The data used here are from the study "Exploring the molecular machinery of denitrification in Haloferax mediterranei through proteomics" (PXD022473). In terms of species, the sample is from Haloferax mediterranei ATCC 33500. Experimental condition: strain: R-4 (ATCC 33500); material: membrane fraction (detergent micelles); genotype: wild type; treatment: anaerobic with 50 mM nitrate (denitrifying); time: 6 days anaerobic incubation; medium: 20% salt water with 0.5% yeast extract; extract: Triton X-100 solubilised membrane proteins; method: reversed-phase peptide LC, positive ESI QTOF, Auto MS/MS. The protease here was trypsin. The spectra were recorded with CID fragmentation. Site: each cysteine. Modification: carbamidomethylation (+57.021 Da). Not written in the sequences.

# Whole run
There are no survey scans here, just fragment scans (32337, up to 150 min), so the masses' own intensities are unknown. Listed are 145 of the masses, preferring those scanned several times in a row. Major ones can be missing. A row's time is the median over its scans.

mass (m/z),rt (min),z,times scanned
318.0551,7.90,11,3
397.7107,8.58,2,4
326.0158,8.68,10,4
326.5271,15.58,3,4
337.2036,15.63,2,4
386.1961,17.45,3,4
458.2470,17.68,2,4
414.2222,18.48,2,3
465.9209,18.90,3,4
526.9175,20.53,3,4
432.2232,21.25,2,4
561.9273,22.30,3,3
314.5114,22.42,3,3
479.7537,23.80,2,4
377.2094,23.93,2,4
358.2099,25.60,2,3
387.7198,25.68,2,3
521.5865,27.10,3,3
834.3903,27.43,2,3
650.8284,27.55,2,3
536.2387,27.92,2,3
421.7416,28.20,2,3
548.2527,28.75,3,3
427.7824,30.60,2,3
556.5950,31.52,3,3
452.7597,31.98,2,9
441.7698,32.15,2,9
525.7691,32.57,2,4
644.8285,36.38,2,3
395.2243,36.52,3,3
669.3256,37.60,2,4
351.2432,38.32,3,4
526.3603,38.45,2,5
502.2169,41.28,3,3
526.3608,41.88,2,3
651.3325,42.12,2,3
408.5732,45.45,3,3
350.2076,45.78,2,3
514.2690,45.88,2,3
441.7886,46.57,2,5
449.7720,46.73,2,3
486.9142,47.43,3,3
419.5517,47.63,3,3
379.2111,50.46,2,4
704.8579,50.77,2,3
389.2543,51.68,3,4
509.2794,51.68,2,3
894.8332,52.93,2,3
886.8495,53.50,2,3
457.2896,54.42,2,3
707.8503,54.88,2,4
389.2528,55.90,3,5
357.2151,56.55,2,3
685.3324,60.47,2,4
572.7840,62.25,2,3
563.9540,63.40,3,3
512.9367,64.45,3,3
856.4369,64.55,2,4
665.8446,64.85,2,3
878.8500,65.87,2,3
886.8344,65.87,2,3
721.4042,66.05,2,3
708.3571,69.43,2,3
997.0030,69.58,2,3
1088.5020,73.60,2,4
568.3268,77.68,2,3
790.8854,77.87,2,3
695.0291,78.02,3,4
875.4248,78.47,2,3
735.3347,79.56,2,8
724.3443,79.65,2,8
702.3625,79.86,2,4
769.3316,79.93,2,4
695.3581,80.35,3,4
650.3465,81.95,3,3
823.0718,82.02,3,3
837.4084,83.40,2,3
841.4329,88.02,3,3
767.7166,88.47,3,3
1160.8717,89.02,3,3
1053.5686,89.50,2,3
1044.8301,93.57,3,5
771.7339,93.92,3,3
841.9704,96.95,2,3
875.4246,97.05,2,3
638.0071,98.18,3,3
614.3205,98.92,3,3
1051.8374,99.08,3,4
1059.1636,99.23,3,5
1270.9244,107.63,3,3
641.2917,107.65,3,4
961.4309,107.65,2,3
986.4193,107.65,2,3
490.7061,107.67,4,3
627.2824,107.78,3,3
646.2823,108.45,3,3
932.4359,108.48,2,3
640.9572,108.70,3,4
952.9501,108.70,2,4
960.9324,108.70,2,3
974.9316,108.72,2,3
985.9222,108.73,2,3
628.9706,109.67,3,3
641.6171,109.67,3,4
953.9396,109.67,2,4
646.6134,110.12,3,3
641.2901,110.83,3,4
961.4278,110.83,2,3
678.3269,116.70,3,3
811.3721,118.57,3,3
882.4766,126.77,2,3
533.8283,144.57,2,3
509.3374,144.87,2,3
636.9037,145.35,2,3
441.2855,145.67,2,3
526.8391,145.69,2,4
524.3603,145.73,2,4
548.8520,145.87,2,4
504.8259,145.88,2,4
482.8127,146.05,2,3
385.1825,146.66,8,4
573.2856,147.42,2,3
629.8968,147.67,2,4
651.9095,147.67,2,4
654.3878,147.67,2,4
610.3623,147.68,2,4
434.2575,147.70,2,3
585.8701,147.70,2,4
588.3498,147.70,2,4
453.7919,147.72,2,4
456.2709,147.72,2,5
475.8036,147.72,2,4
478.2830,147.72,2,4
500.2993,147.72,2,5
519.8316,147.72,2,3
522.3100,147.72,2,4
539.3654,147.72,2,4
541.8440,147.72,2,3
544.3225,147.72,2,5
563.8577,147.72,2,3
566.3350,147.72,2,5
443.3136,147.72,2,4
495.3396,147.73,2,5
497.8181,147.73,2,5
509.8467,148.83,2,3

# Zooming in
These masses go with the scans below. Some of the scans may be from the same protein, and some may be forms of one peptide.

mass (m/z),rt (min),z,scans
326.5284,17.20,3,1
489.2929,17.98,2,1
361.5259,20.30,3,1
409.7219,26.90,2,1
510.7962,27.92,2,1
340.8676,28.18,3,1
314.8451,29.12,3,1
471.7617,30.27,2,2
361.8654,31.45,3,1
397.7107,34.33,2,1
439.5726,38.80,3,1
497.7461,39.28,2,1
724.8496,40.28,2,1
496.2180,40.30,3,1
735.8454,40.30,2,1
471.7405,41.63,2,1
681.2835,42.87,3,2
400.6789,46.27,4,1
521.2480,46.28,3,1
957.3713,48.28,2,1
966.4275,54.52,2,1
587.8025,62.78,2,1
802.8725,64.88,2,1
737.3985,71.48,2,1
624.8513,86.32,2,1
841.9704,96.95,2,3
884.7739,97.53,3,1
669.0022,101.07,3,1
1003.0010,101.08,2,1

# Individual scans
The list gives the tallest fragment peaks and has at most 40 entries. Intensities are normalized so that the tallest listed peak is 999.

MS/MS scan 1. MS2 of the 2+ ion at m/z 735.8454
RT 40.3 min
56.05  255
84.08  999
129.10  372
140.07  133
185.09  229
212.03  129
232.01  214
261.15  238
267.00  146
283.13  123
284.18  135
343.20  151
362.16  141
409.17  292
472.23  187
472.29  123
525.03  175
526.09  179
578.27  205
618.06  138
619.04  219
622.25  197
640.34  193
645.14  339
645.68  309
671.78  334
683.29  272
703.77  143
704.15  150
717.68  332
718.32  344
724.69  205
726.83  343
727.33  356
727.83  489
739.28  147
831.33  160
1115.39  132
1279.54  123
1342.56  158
Assignments: -
Assignment: no confident match

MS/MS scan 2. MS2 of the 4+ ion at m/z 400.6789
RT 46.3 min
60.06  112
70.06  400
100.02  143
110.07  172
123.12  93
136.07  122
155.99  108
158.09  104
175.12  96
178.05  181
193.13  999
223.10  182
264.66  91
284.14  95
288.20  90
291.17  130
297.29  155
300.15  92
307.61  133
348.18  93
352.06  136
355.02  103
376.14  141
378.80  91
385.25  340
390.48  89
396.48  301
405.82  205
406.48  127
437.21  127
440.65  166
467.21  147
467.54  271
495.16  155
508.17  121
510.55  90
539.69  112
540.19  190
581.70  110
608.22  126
Assignments: -
Assignment: no peptide assigned

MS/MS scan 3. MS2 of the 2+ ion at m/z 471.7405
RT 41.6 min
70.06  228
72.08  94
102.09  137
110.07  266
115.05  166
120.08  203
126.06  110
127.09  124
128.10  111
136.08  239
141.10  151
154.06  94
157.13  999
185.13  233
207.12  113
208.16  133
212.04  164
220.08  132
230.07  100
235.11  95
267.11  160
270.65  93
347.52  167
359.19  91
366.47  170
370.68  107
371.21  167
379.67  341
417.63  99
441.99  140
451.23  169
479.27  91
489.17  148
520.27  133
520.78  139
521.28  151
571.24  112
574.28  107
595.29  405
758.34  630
Assignments: 451.23 y3 +FER; 595.29 y5 +GS; 758.34 y6 +Y; 379.67 y6²⁺; 185.13 b2 +AL; 157.13 a2; 120.08 imm. F; 136.08 imm. Y
Assignment: ALYGSFER (confidence 85%)
From: Threonine--tRNA ligase (thrS, I3R5H0)

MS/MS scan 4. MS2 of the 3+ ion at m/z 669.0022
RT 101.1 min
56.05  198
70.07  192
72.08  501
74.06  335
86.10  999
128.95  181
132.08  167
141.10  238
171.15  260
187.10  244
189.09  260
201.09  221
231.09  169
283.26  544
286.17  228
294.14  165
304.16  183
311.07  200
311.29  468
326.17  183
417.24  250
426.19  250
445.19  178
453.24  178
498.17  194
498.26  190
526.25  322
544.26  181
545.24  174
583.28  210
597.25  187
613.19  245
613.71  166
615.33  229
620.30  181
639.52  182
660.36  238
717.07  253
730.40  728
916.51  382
Assignments: 304.16 y2 +ER; 417.24 y3 +L; 730.40 y6 +AEL; 916.51 y8 +SV; 445.19 b4; 544.26 b5 +V; 615.33 y11-H2O²⁺; 526.25 b5-H2O; 189.09 a2; 72.08 imm. V; 74.06 imm. T; 86.10 imm. L/I
Assignment: ESLDVVDETTSVAELLER (confidence 90%)
From: Zinc metalloprotease (C439_09015, M0J0Q4)

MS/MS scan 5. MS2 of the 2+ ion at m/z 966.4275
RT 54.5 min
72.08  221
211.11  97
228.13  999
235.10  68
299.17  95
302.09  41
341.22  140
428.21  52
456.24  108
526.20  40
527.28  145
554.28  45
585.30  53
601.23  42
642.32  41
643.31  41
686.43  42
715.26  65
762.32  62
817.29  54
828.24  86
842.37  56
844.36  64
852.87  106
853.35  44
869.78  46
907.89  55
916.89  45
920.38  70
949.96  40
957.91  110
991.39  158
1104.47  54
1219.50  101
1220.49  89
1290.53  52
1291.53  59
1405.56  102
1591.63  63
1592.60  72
Assignments: 762.32 y6; 991.39 y8 +ND; 1104.47 y9 +L; 1219.50 y10 +D; 1290.53 y11 +A; 1405.56 y12 +D; 1591.63 y14 +DA; 852.87 y15²⁺ +I; 916.89 y16²⁺ +Q; 228.13 b2 +VQ; 341.22 b3 +I; 456.24 b4 +D; 527.28 b5 +A; 642.32 b6 +D; 844.36 y15-NH3²⁺; 907.89 y16-H2O²⁺; 211.11 b2-NH3; 957.91 precursor-NH3²⁺; 428.21 QIDA internal; 72.08 imm. V; 1291.53 y11 M+1
Assignment: VQIDADADLNDDDDLER (confidence 99%)
From: OsmC family peroxiredoxin (HFX_1353, I3R4A4)

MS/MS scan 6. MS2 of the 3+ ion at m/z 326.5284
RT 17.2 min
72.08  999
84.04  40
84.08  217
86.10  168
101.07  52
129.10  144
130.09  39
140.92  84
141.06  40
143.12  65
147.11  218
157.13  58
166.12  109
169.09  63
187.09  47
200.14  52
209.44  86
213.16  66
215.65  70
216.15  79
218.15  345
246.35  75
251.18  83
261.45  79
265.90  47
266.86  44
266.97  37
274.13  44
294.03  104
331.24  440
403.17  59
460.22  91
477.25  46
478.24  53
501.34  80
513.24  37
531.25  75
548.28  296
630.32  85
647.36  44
Assignments: 147.11 y1 +K; 218.15 y2 +A; 331.24 y3 +I; 166.12 y3²⁺; 215.65 y4²⁺ +V; 501.34 y5 +A; 251.18 y5²⁺; 477.25 b4; 548.28 b5 +A; 647.36 b6 +V; 129.10 y1-H2O; 130.09 y1-NH3; 200.14 y2-H2O; 460.22 b4-NH3; 531.25 b5-NH3; 630.32 b6-NH3; 72.08 imm. V; 84.04 imm. Q-NH3; 84.08 imm. K-NH3; 86.10 imm. L/I
Assignment: KYGQAVIAK (confidence 90%)
From: Uncharacterized protein (HFX_2807, I3R8C0)

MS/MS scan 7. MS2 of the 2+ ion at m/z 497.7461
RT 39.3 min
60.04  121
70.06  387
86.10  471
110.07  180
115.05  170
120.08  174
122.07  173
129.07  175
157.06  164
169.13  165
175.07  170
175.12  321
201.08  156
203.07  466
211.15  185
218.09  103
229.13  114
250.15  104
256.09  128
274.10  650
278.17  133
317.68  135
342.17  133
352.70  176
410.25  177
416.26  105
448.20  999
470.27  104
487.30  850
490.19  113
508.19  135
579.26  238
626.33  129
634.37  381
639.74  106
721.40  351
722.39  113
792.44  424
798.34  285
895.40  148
Assignments: 175.12 y1 +R; 416.26 y3 +QL; 487.30 y4 +A; 634.37 y5 +F; 317.68 y5²⁺; 721.40 y6 +S; 792.44 y7 +A; 203.07 b2 +SD; 274.10 b3 +A; 508.19 b5 +SF; 470.27 y4-NH3; 490.19 b5-H2O; 175.07 a2; 86.10 imm. L/I; 120.08 imm. F
Assignment: SDASFAQLR (confidence 90%)
From: Zinc metalloprotease (C439_09015, M0J0Q4)

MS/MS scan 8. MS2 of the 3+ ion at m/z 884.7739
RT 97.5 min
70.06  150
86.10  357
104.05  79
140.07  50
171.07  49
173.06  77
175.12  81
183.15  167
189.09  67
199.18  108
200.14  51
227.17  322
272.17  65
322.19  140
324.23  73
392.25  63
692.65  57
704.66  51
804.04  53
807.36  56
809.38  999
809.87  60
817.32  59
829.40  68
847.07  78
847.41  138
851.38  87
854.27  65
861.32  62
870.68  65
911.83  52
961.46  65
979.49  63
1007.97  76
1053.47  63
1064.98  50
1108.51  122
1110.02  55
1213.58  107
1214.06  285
Assignments: 175.12 y1 +R; 322.19 y2 +F; 851.38 y7; 979.49 y8 +K; 829.40 y14²⁺; 1064.98 y18²⁺; 1108.51 y19²⁺ +S; 1213.58 y21²⁺ +PI; 809.38 y21³⁺; 227.17 b2 +IL; 324.23 b3 +P; 961.46 y8-H2O; 199.18 a2; 70.06 imm. P; 86.10 imm. L/I
Assignment: ILPISDDQIDYAESIKEDLGDFR (confidence 90%)
From: Threonine--tRNA ligase (thrS, I3R5H0)

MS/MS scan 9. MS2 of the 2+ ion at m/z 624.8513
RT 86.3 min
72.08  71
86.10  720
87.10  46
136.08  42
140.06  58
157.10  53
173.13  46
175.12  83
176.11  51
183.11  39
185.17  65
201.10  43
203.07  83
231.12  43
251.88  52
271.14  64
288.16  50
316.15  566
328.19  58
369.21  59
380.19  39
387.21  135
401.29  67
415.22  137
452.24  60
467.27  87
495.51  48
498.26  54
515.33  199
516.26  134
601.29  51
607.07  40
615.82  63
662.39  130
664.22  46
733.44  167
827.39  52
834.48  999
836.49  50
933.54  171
Assignments: 175.12 y1 +R; 401.29 y3 +II; 515.33 y4 +N; 662.39 y5 +F; 733.44 y6 +A; 834.48 y7 +T; 933.54 y8 +V; 467.27 y8²⁺; 203.07 b2 +SD; 316.15 b3 +L; 415.22 b4 +V; 516.26 b5 +T; 498.26 b5-H2O; 288.16 a3; 328.19 DLV internal; 72.08 imm. V; 86.10 imm. L/I
Assignment: SDLVTAFNIIR (confidence 99%)
From: Zinc metalloprotease (C439_09015, M0J0Q4)

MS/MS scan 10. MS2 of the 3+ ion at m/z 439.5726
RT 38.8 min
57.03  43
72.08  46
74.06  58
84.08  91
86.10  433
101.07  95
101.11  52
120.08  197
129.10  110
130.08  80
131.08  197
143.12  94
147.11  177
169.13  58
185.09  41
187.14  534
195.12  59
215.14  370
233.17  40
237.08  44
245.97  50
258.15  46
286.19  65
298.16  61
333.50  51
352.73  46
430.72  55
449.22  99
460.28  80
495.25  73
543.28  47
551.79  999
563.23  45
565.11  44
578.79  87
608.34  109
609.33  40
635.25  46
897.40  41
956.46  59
Assignments: 147.11 y1 +K; 74.06 y1²⁺; 195.12 y3²⁺ +LE; 460.28 y4 +A; 495.25 y8²⁺; 551.79 y9²⁺ +I; 608.34 y10²⁺ +L; 215.14 b2 +TL; 130.08 y1-NH3; 258.15 y2-H2O; 543.28 y9-NH3²⁺; 187.14 a2; 84.08 imm. K-NH3; 86.10 imm. L/I; 101.11 imm. K
Assignment: TLIDREEALEK (confidence 99%)
From: Threonine--tRNA ligase (thrS, I3R5H0)

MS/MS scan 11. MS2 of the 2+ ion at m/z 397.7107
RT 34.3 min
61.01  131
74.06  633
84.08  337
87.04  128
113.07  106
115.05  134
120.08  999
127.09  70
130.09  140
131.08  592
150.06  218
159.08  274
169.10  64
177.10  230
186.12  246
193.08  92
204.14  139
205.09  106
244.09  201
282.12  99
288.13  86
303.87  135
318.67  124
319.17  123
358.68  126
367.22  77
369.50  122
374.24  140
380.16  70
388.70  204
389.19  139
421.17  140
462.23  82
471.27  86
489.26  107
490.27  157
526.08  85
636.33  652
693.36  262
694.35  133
Assignments: 204.14 y2 +GK; 374.24 y4 +GL; 489.26 y5 +D; 636.33 y6 +F; 318.67 y6²⁺; 693.36 y7 +G; 159.08 b2 +TG; 421.17 b4 +FD; 186.12 y2-H2O; 288.13 b3-H2O; 74.06 a1; 131.08 a2; 388.70 precursor-H2O²⁺; 389.19 precursor-NH3²⁺; 84.08 imm. K-NH3; 120.08 imm. F
Assignment: TGFDGLGK (confidence 90%)
From: OsmC family peroxiredoxin (HFX_1353, I3R4A4)

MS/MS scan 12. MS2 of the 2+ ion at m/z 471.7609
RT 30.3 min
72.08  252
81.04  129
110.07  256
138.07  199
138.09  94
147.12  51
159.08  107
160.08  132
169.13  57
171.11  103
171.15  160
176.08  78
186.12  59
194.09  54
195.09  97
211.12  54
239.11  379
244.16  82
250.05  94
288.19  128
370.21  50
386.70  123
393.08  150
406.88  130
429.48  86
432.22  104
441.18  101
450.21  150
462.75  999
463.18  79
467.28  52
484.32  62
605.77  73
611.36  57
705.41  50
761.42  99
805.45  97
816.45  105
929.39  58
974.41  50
Assignments: 484.32 y4; 805.45 y7 +TGY; 239.11 b2 +HT; 441.18 b4-H2O; 211.12 a2; 462.75 precursor-H2O²⁺; 72.08 imm. V; 110.07 imm. H
Assignment: HTGYPVLR (confidence 90%)
From: Zinc metalloprotease (C439_09015, M0J0Q4)

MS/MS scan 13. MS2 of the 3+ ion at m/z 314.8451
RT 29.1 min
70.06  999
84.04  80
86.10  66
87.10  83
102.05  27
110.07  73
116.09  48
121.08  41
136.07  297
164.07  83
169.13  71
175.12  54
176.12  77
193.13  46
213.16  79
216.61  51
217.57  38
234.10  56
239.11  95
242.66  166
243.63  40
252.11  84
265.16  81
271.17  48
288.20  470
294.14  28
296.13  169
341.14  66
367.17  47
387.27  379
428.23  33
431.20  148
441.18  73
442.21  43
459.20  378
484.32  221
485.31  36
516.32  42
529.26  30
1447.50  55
Assignments: 175.12 y1 +R; 288.20 y2 +L; 387.27 y3 +V; 484.32 y4 +P; 242.66 y4²⁺; 239.11 b2 +HT; 296.13 b3 +G; 459.20 b4 +Y; 271.17 y2-NH3; 441.18 b4-H2O; 431.20 a4; 70.06 imm. P; 86.10 imm. L/I; 110.07 imm. H; 136.07 imm. Y
Assignment: HTGYPVLR (confidence 99%)
From: Zinc metalloprotease (C439_09015, M0J0Q4)

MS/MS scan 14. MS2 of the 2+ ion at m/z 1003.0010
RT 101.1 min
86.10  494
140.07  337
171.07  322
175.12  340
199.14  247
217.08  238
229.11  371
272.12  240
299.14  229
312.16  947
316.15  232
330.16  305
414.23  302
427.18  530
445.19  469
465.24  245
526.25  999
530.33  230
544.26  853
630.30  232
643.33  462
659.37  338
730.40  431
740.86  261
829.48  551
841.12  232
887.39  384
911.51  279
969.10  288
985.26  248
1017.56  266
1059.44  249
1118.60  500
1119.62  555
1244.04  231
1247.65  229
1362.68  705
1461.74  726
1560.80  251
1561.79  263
The same neutral mass as scan 4, in a different charge state and at about the same time. Recurring here: that scan's b4, b5 and y6.
Assignments: 175.12 y1 +R; 530.33 y4 +LLE; 659.37 y5 +E; 730.40 y6 +A; 829.48 y7 +V; 1017.56 y9 +TS; 1118.60 y10 +T; 1247.65 y11 +E; 1362.68 y12 +D; 1461.74 y13 +V; 1560.80 y14 +V; 217.08 b2 +ES; 330.16 b3 +L; 445.19 b4 +D; 544.26 b5 +V; 643.33 b6 +V; 887.39 b8 +DE; 312.16 b3-H2O; 427.18 b4-H2O; 526.25 b5-H2O; 199.14 VV internal; 86.10 imm. L/I
Assignment: ESLDVVDETTSVAELLER (confidence 99%)
From: Zinc metalloprotease (C439_09015, M0J0Q4)

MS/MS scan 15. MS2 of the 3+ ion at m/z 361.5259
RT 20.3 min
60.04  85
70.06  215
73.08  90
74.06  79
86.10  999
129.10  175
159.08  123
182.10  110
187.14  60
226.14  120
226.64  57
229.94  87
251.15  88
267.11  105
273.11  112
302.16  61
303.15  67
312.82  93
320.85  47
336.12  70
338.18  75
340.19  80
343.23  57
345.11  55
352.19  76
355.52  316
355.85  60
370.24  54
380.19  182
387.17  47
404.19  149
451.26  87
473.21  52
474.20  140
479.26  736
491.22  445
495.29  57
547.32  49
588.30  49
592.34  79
Assignments: 404.19 y3 +NDR; 491.22 y4 +S; 352.19 y6²⁺ +VL; 251.15 b2 +IH; 380.19 b3 +E; 479.26 b4 +V; 592.34 b5 +L; 340.19 b6²⁺ +S; 387.17 y3-NH3; 473.21 y4-H2O; 474.20 y4-NH3; 355.52 precursor-H2O³⁺; 355.85 precursor-NH3³⁺; 267.11 HE internal; 86.10 imm. L/I
Assignment: IHEVLSNDR (confidence 99%)
From: ArsR family transcriptional regulator (HFX_0518, I3R1Y5)

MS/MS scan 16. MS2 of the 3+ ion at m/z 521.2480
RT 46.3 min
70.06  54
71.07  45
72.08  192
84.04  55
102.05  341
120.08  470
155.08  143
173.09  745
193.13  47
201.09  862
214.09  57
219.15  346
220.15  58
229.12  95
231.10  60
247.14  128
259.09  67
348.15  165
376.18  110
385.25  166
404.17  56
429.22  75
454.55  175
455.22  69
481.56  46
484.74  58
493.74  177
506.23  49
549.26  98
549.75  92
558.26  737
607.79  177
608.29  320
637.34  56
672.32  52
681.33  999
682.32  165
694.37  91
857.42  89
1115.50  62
Assignments: 385.25 y3 +PIR; 193.13 y3²⁺; 637.34 y5 +DH; 694.37 y6 +G; 857.42 y7 +Y; 429.22 y7²⁺; 493.74 y8²⁺ +E; 1115.50 y9 +E; 558.26 y9²⁺; 607.79 y10²⁺ +V; 681.33 y11²⁺ +F; 201.09 b2 +AE; 348.15 b3 +F; 549.26 y9-H2O²⁺; 549.75 y9-NH3²⁺; 672.32 y11-H2O²⁺; 173.09 a2; 219.15 FV-CO internal; 229.12 VE internal; 247.14 FV internal; 376.18 EFV internal; 70.06 imm. P; 72.08 imm. V; 84.04 imm. E-H2O; 102.05 imm. E; 120.08 imm. F
Assignment: AEFVEEYGDHPIR (confidence 99%)
From: Uncharacterized protein (HFX_2807, I3R8C0)

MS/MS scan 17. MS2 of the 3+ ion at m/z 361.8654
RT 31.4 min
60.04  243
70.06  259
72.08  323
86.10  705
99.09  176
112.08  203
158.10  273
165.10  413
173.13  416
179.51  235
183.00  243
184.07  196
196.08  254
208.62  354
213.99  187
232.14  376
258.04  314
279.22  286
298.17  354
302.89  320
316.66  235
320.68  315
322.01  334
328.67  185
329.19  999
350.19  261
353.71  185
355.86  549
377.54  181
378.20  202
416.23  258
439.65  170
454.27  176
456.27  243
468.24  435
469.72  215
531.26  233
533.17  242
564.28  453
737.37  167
Assignments: -
Assignment: no confident match

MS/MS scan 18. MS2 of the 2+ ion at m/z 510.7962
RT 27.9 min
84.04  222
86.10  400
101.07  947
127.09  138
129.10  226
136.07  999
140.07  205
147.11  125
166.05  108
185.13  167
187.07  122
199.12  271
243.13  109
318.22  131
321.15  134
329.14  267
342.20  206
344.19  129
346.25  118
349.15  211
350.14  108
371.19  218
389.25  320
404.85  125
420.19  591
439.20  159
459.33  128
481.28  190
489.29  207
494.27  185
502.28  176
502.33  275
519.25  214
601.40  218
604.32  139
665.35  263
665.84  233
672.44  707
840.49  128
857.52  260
Assignments: 389.25 y3 +AK(+43.01)K; 502.33 y4 +I; 601.40 y5 +V; 672.44 y6 +A; 857.52 y8 +GQ; 349.15 b3 +YGQ; 420.19 b4 +A; 519.25 b5 +V; 129.10 y1-H2O; 840.49 y8-NH3; 321.15 a3; 502.28 precursor-NH3²⁺; 185.13 IA internal; 84.04 imm. Q-NH3; 86.10 imm. L/I; 101.07 imm. Q; 136.07 imm. Y
Assignment: YGQAVIAK(+43.01)K (confidence 90%)
From: Uncharacterized protein (HFX_2807, I3R8C0)

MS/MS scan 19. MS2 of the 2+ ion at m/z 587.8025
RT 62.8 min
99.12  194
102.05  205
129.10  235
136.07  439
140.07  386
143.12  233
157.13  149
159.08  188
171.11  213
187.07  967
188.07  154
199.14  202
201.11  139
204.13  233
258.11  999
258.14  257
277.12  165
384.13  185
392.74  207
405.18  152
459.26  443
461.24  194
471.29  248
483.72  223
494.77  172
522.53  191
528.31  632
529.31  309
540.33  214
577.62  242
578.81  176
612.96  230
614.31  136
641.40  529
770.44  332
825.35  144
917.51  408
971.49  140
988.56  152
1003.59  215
Assignments: 204.13 y2 +GK; 471.29 y5 +PGL; 528.31 y6 +G; 641.40 y7 +I; 770.44 y8 +E; 917.51 y9 +F; 459.26 y9²⁺; 988.56 y10 +A; 187.07 b2 +DA; 258.11 b3 +A; 405.18 b4 +F; 971.49 b10; 129.10 y1-H2O; 159.08 a2; 578.81 precursor-H2O²⁺; 171.11 IG internal; 277.12 FE internal; 461.24 AFEI internal; 102.05 imm. E
Assignment: DAAFEIGPGLGK (confidence 90%)
From: Threonine--tRNA ligase (thrS, I3R5H0)

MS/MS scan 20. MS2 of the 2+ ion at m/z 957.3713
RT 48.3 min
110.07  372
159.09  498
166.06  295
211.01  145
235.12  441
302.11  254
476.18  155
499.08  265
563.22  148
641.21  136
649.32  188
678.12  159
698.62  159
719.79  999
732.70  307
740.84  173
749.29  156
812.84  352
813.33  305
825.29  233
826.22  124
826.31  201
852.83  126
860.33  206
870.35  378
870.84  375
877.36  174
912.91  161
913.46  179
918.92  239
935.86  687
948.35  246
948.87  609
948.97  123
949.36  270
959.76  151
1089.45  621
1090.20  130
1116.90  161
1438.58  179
Assignments: 877.36 y9; 1089.45 y11 +PD; 1438.58 y14 +PHD; 719.79 y14²⁺; 812.84 y15²⁺ +W; 870.35 y16²⁺ +D; 825.29 b6; 860.33 y9-NH3; 948.35 precursor-H2O²⁺; 948.87 precursor-NH3²⁺; 110.07 imm. H; 159.09 imm. W
Assignment: (+43.01)-MDWPHDPDGEEGSEGGR (confidence 30%)
From: Uncharacterized protein (HFX_2807, I3R8C0), if the peptide is right

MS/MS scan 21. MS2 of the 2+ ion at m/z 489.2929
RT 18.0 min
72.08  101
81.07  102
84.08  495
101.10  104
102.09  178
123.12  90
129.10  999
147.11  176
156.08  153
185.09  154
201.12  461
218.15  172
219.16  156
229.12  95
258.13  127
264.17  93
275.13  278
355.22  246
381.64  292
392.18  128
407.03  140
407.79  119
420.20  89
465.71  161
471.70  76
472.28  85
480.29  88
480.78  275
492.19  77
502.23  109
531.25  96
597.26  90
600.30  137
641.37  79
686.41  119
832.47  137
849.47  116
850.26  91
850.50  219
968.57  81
Assignments: 218.15 y2 +AK; 686.41 y7; 849.47 y8 +Y; 129.10 y1-H2O; 201.12 y2-NH3; 275.13 b2-NH3; 531.25 b5-NH3; 264.17 a2; 480.29 precursor-H2O²⁺; 480.78 precursor-NH3²⁺; 72.08 imm. V; 84.08 imm. K-NH3
Assignment: KYGQAVIAK (confidence 90%)
From: Uncharacterized protein (HFX_2807, I3R8C0)

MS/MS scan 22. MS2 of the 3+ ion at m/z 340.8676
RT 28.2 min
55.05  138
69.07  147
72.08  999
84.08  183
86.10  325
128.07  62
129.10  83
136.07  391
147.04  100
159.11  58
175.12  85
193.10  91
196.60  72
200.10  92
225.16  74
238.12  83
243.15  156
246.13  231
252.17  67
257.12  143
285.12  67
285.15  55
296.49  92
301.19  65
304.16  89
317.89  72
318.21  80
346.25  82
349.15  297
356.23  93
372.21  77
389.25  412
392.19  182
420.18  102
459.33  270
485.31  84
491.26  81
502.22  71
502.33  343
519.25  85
Assignments: 318.21 y2 +KK(+43.01); 389.25 y3 +A; 502.33 y4 +I; 349.15 b3 +YGQ; 420.18 b4 +A; 519.25 b5 +V; 301.19 y2-NH3; 485.31 y4-NH3; 502.22 b5-NH3; 193.10 a2; 392.19 a4; 491.26 a5; 200.10 QA internal; 257.12 GQA internal; 72.08 imm. V; 84.08 imm. K-NH3; 86.10 imm. L/I; 136.07 imm. Y
Assignment: YGQAVIAKK(+43.01) (confidence 45%); alternatively YGQAVIAK(+43.01)K (confidence 40%)
Same sequence; the site is what is uncertain.
From: Uncharacterized protein (HFX_2807, I3R8C0)

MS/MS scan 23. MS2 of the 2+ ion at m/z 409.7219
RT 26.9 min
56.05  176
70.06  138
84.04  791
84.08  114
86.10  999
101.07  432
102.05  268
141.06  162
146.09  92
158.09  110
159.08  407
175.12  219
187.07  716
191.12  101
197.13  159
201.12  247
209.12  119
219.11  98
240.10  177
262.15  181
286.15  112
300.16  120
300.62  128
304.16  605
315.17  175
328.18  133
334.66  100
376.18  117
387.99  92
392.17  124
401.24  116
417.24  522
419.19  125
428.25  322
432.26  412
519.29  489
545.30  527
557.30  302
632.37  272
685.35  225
Assignments: 175.12 y1 +R; 262.15 y2 +S; 432.26 y4 +GL; 519.29 y5 +S; 632.37 y6 +L; 187.07 b2 +GE; 300.16 b3 +L; 557.30 b6 +SGL; 158.09 y1-NH3; 159.08 a2; 84.04 imm. E-H2O; 86.10 imm. L/I; 102.05 imm. E
Assignment: GELSGLSR (confidence 99%)
From: Threonine--tRNA ligase (thrS, I3R5H0)
Likely co-fragmented peptide: KADIEQQIER (3+), giving 304.16 y2; 315.17 b3; 428.25 b4; 545.30 y4; 685.35 b6

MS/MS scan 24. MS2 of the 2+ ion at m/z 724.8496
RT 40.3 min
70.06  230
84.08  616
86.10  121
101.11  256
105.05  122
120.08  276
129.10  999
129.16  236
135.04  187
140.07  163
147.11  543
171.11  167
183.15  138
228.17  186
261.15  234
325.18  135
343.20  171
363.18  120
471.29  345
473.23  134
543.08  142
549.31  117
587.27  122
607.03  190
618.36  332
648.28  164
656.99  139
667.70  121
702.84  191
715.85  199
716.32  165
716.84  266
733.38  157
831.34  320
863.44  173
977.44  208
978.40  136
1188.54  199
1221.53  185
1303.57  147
Assignments: 147.11 y1 +K; 261.15 y2 +N; 471.29 y4 +PL; 618.36 y5 +F; 733.38 y6 +D; 1221.53 y10; 228.17 b2 +KV; 343.20 b3 +D; 587.27 b5 +ED; 716.32 b6 +E; 831.34 b7 +D; 978.40 b8 +F; 1188.54 b10 +PL; 129.10 y1-H2O; 1303.57 y11-NH3; 325.18 b3-H2O; 101.11 a1; 715.85 precursor-H2O²⁺; 70.06 imm. P; 84.08 imm. K-NH3; 86.10 imm. L/I; 120.08 imm. F
Assignment: KVDEDEDFPLNK (confidence 99%)
From: Uncharacterized protein (HFX_2807, I3R8C0)

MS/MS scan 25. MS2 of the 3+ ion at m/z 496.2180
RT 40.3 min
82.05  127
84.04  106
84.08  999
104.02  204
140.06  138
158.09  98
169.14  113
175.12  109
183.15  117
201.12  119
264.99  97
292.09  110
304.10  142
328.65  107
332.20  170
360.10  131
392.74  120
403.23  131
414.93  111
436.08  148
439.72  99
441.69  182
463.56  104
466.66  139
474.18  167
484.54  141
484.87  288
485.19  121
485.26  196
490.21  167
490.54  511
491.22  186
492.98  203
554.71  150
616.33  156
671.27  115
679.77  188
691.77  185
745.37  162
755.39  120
Assignments: 679.77 y11²⁺; 441.69 y7-H2O²⁺; 671.27 y11-NH3²⁺; 490.21 precursor-H2O³⁺; 490.54 precursor-NH3³⁺; 84.04 imm. E-H2O; 84.08 imm. K-NH3
Assignment: KVDEDEDFPLNK, carrying a calcium ion in place of two protons (+37.947 Da) at an undetermined site (confidence 30%)
From: Uncharacterized protein (HFX_2807, I3R8C0), if the peptide is right

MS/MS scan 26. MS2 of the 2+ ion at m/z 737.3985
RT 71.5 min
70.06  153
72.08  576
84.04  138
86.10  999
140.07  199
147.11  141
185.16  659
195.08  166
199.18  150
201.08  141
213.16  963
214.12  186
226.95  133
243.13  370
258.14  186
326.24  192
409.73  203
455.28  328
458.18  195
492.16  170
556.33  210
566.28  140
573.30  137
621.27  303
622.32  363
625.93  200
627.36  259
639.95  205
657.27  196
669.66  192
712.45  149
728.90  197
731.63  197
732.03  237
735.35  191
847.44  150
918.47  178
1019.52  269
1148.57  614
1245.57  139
Assignments: 147.11 y1 +K; 621.27 y5; 847.44 y7 +LL; 918.47 y8 +A; 1019.52 y9 +T; 1148.57 y10 +E; 213.16 b2 +VI; 326.24 b3 +I; 455.28 b4 +E; 556.33 b5 +T; 627.36 b6 +A; 258.14 y2-H2O; 622.32 y11-H2O²⁺; 185.16 a2; 243.13 IE internal; 72.08 imm. V; 84.04 imm. E-H2O; 86.10 imm. L/I
Assignment: VIIETALLTDEEK (confidence 90%)
From: Deoxyribose-phosphate aldolase (deoC, I3R7U2)

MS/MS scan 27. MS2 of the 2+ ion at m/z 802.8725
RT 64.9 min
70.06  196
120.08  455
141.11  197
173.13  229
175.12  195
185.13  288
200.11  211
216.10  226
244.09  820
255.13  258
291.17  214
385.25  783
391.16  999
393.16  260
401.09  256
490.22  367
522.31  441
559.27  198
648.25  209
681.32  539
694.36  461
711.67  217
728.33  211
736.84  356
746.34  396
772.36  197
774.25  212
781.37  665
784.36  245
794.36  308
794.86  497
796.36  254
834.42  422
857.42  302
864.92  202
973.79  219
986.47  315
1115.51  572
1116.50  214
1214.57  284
Compared with scan 16, this peptide measures about 43.01 Da heavier. Recurring here: that scan's y3, y6, y7, y9 and y11²⁺. Shifted by that mass: scan 16's b2 to 244.09, b3 to 391.16.
Assignments: 175.12 y1 +R; 385.25 y3 +PI; 522.31 y4 +H; 694.36 y6 +GD; 857.42 y7 +Y; 986.47 y8 +E; 1115.51 y9 +E; 1214.57 y10 +V; 681.32 y11²⁺ +F; 244.09 b2 +(+43.01)-AE; 391.16 b3 +F; 490.22 b4 +V; 736.84 y12-H2O²⁺; 216.10 a2; 794.36 precursor-NH3²⁺; 70.06 imm. P; 120.08 imm. F; 794.86 precursor-NH3²⁺ M+1
Assignment: (+43.01)-AEFVEEYGDHPIR (confidence 85%)
From: Uncharacterized protein (HFX_2807, I3R8C0)

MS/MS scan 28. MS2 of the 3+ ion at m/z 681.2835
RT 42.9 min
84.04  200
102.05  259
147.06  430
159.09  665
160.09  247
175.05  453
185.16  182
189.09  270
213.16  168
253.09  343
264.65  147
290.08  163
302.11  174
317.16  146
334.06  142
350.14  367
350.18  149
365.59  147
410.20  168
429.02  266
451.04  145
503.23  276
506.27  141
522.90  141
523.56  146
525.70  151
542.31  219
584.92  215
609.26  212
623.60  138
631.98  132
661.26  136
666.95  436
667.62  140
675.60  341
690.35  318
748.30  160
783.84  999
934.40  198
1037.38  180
Assignments: 317.16 y6²⁺; 690.35 y7 +G; 410.20 y8²⁺ +E; 503.23 y10²⁺ +GE; 609.26 y12²⁺ +PD; 783.84 y15²⁺ +PHD; 584.92 y16³⁺ +W; 934.40 y17²⁺ +D; 175.05 b1 +(+43.01)-M; 290.08 b2 +D; 1037.38 b8; 264.65 y5-H2O²⁺; 147.06 a1; 675.60 precursor-NH3³⁺; 253.09 HD internal; 302.11 DW internal; 350.14 PHD internal; 84.04 imm. E-H2O; 102.05 imm. E; 159.09 imm. W
Assignment: (+43.01)-MDWPHDPDGEEGSEGGRK (confidence 40%)
From: Uncharacterized protein (HFX_2807, I3R8C0), if the peptide is right

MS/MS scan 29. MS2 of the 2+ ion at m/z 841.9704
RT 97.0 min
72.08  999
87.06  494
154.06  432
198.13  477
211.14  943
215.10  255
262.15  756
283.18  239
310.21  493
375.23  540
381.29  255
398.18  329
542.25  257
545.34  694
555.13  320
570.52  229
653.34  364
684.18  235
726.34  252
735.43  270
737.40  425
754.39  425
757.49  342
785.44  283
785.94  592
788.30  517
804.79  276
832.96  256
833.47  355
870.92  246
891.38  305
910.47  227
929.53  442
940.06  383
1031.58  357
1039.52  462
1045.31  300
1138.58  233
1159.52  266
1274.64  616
Assignments: 262.15 y2 +SR; 375.23 y3 +I; 545.34 y5 +GL; 757.49 y7 +LV; 929.53 y9 +GD; 1274.64 y12 +DET; 785.44 y15²⁺ +PVV; 211.14 b2 +LP; 310.21 b3 +V; 653.34 b6 +VDE; 754.39 b7 +T; 1039.52 b10 +GDL; 1138.58 b11 +V; 832.96 precursor-H2O²⁺; 833.47 precursor-NH3²⁺; 72.08 imm. V
Assignment: LPVVDETGDLVGLISR (confidence 99%)
From: Zinc metalloprotease (C439_09015, M0J0Q4)

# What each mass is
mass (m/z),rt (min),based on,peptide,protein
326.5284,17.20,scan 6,KYGQAVIAK,Uncharacterized protein (I3R8C0)
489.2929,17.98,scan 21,KYGQAVIAK,Uncharacterized protein (I3R8C0)
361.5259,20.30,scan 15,IHEVLSNDR,ArsR family transcriptional regulator (I3R1Y5)
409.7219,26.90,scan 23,GELSGLSR,thrS
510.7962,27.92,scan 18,YGQAVIAK(+43.01)K,Uncharacterized protein (I3R8C0)
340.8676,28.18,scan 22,YGQAVIAKK(+43.01) (site uncertain),Uncharacterized protein (I3R8C0)
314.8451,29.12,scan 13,HTGYPVLR,Zinc metalloprotease (M0J0Q4)
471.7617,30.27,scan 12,HTGYPVLR,Zinc metalloprotease (M0J0Q4)
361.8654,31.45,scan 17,no label,-
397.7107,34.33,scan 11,TGFDGLGK,OsmC family peroxiredoxin (I3R4A4)
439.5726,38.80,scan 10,TLIDREEALEK,thrS
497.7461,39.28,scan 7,SDASFAQLR,Zinc metalloprotease (M0J0Q4)
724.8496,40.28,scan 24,KVDEDEDFPLNK,Uncharacterized protein (I3R8C0)
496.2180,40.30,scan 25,KVDEDEDFPLNK with a calcium ion in place of two protons (+37.947 Da); the site is not settled (only a guess),"Uncharacterized protein (I3R8C0), if the peptide is right"
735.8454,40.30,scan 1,no label,-
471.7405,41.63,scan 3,ALYGSFER,thrS
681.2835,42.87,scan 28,(+43.01)-MDWPHDPDGEEGSEGGRK (only a guess),"Uncharacterized protein (I3R8C0), if the peptide is right"
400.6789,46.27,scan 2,no label,-
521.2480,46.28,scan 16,AEFVEEYGDHPIR,Uncharacterized protein (I3R8C0)
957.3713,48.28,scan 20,(+43.01)-MDWPHDPDGEEGSEGGR (only a guess),"Uncharacterized protein (I3R8C0), if the peptide is right"
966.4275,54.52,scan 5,VQIDADADLNDDDDLER,OsmC family peroxiredoxin (I3R4A4)
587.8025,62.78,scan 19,DAAFEIGPGLGK,thrS
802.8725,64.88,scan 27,(+43.01)-AEFVEEYGDHPIR,Uncharacterized protein (I3R8C0)
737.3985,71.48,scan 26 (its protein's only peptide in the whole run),VIIETALLTDEEK,deoC (rests on one peptide)
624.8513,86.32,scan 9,SDLVTAFNIIR,Zinc metalloprotease (M0J0Q4)
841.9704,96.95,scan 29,LPVVDETGDLVGLISR,Zinc metalloprotease (M0J0Q4)
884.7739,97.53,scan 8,ILPISDDQIDYAESIKEDLGDFR,thrS
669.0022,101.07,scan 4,ESLDVVDETTSVAELLER,Zinc metalloprotease (M0J0Q4)
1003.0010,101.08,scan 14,ESLDVVDETTSVAELLER,Zinc metalloprotease (M0J0Q4)

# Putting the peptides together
- Scans 3, 8, 10, 19 and 23: 5 peptides of Threonine--tRNA ligase (thrS, I3R5H0). These scans cover residues 24-35, 138-148, 368-375, 512-519 and 543-565 of its 642 residues.
- Scans 4, 7, 9, 12, 13, 14 and 29: 5 peptides of Zinc metalloprotease (C439_09015, M0J0Q4). These scans cover residues 262-279, 285-292, 350-376 and 387-395 of its 395 residues.
- Scans 5 and 11: 2 peptides of OsmC family peroxiredoxin (HFX_1353, I3R4A4). These scans cover residues 60-84 of its 132 residues.
- Scans 6, 16, 18, 21, 22, 24 and 27: 4 peptides of Uncharacterized protein (HFX_2807, I3R8C0). These scans cover residues 18-51 of its 106 residues. Scans 20, 25 and 28 may belong here too.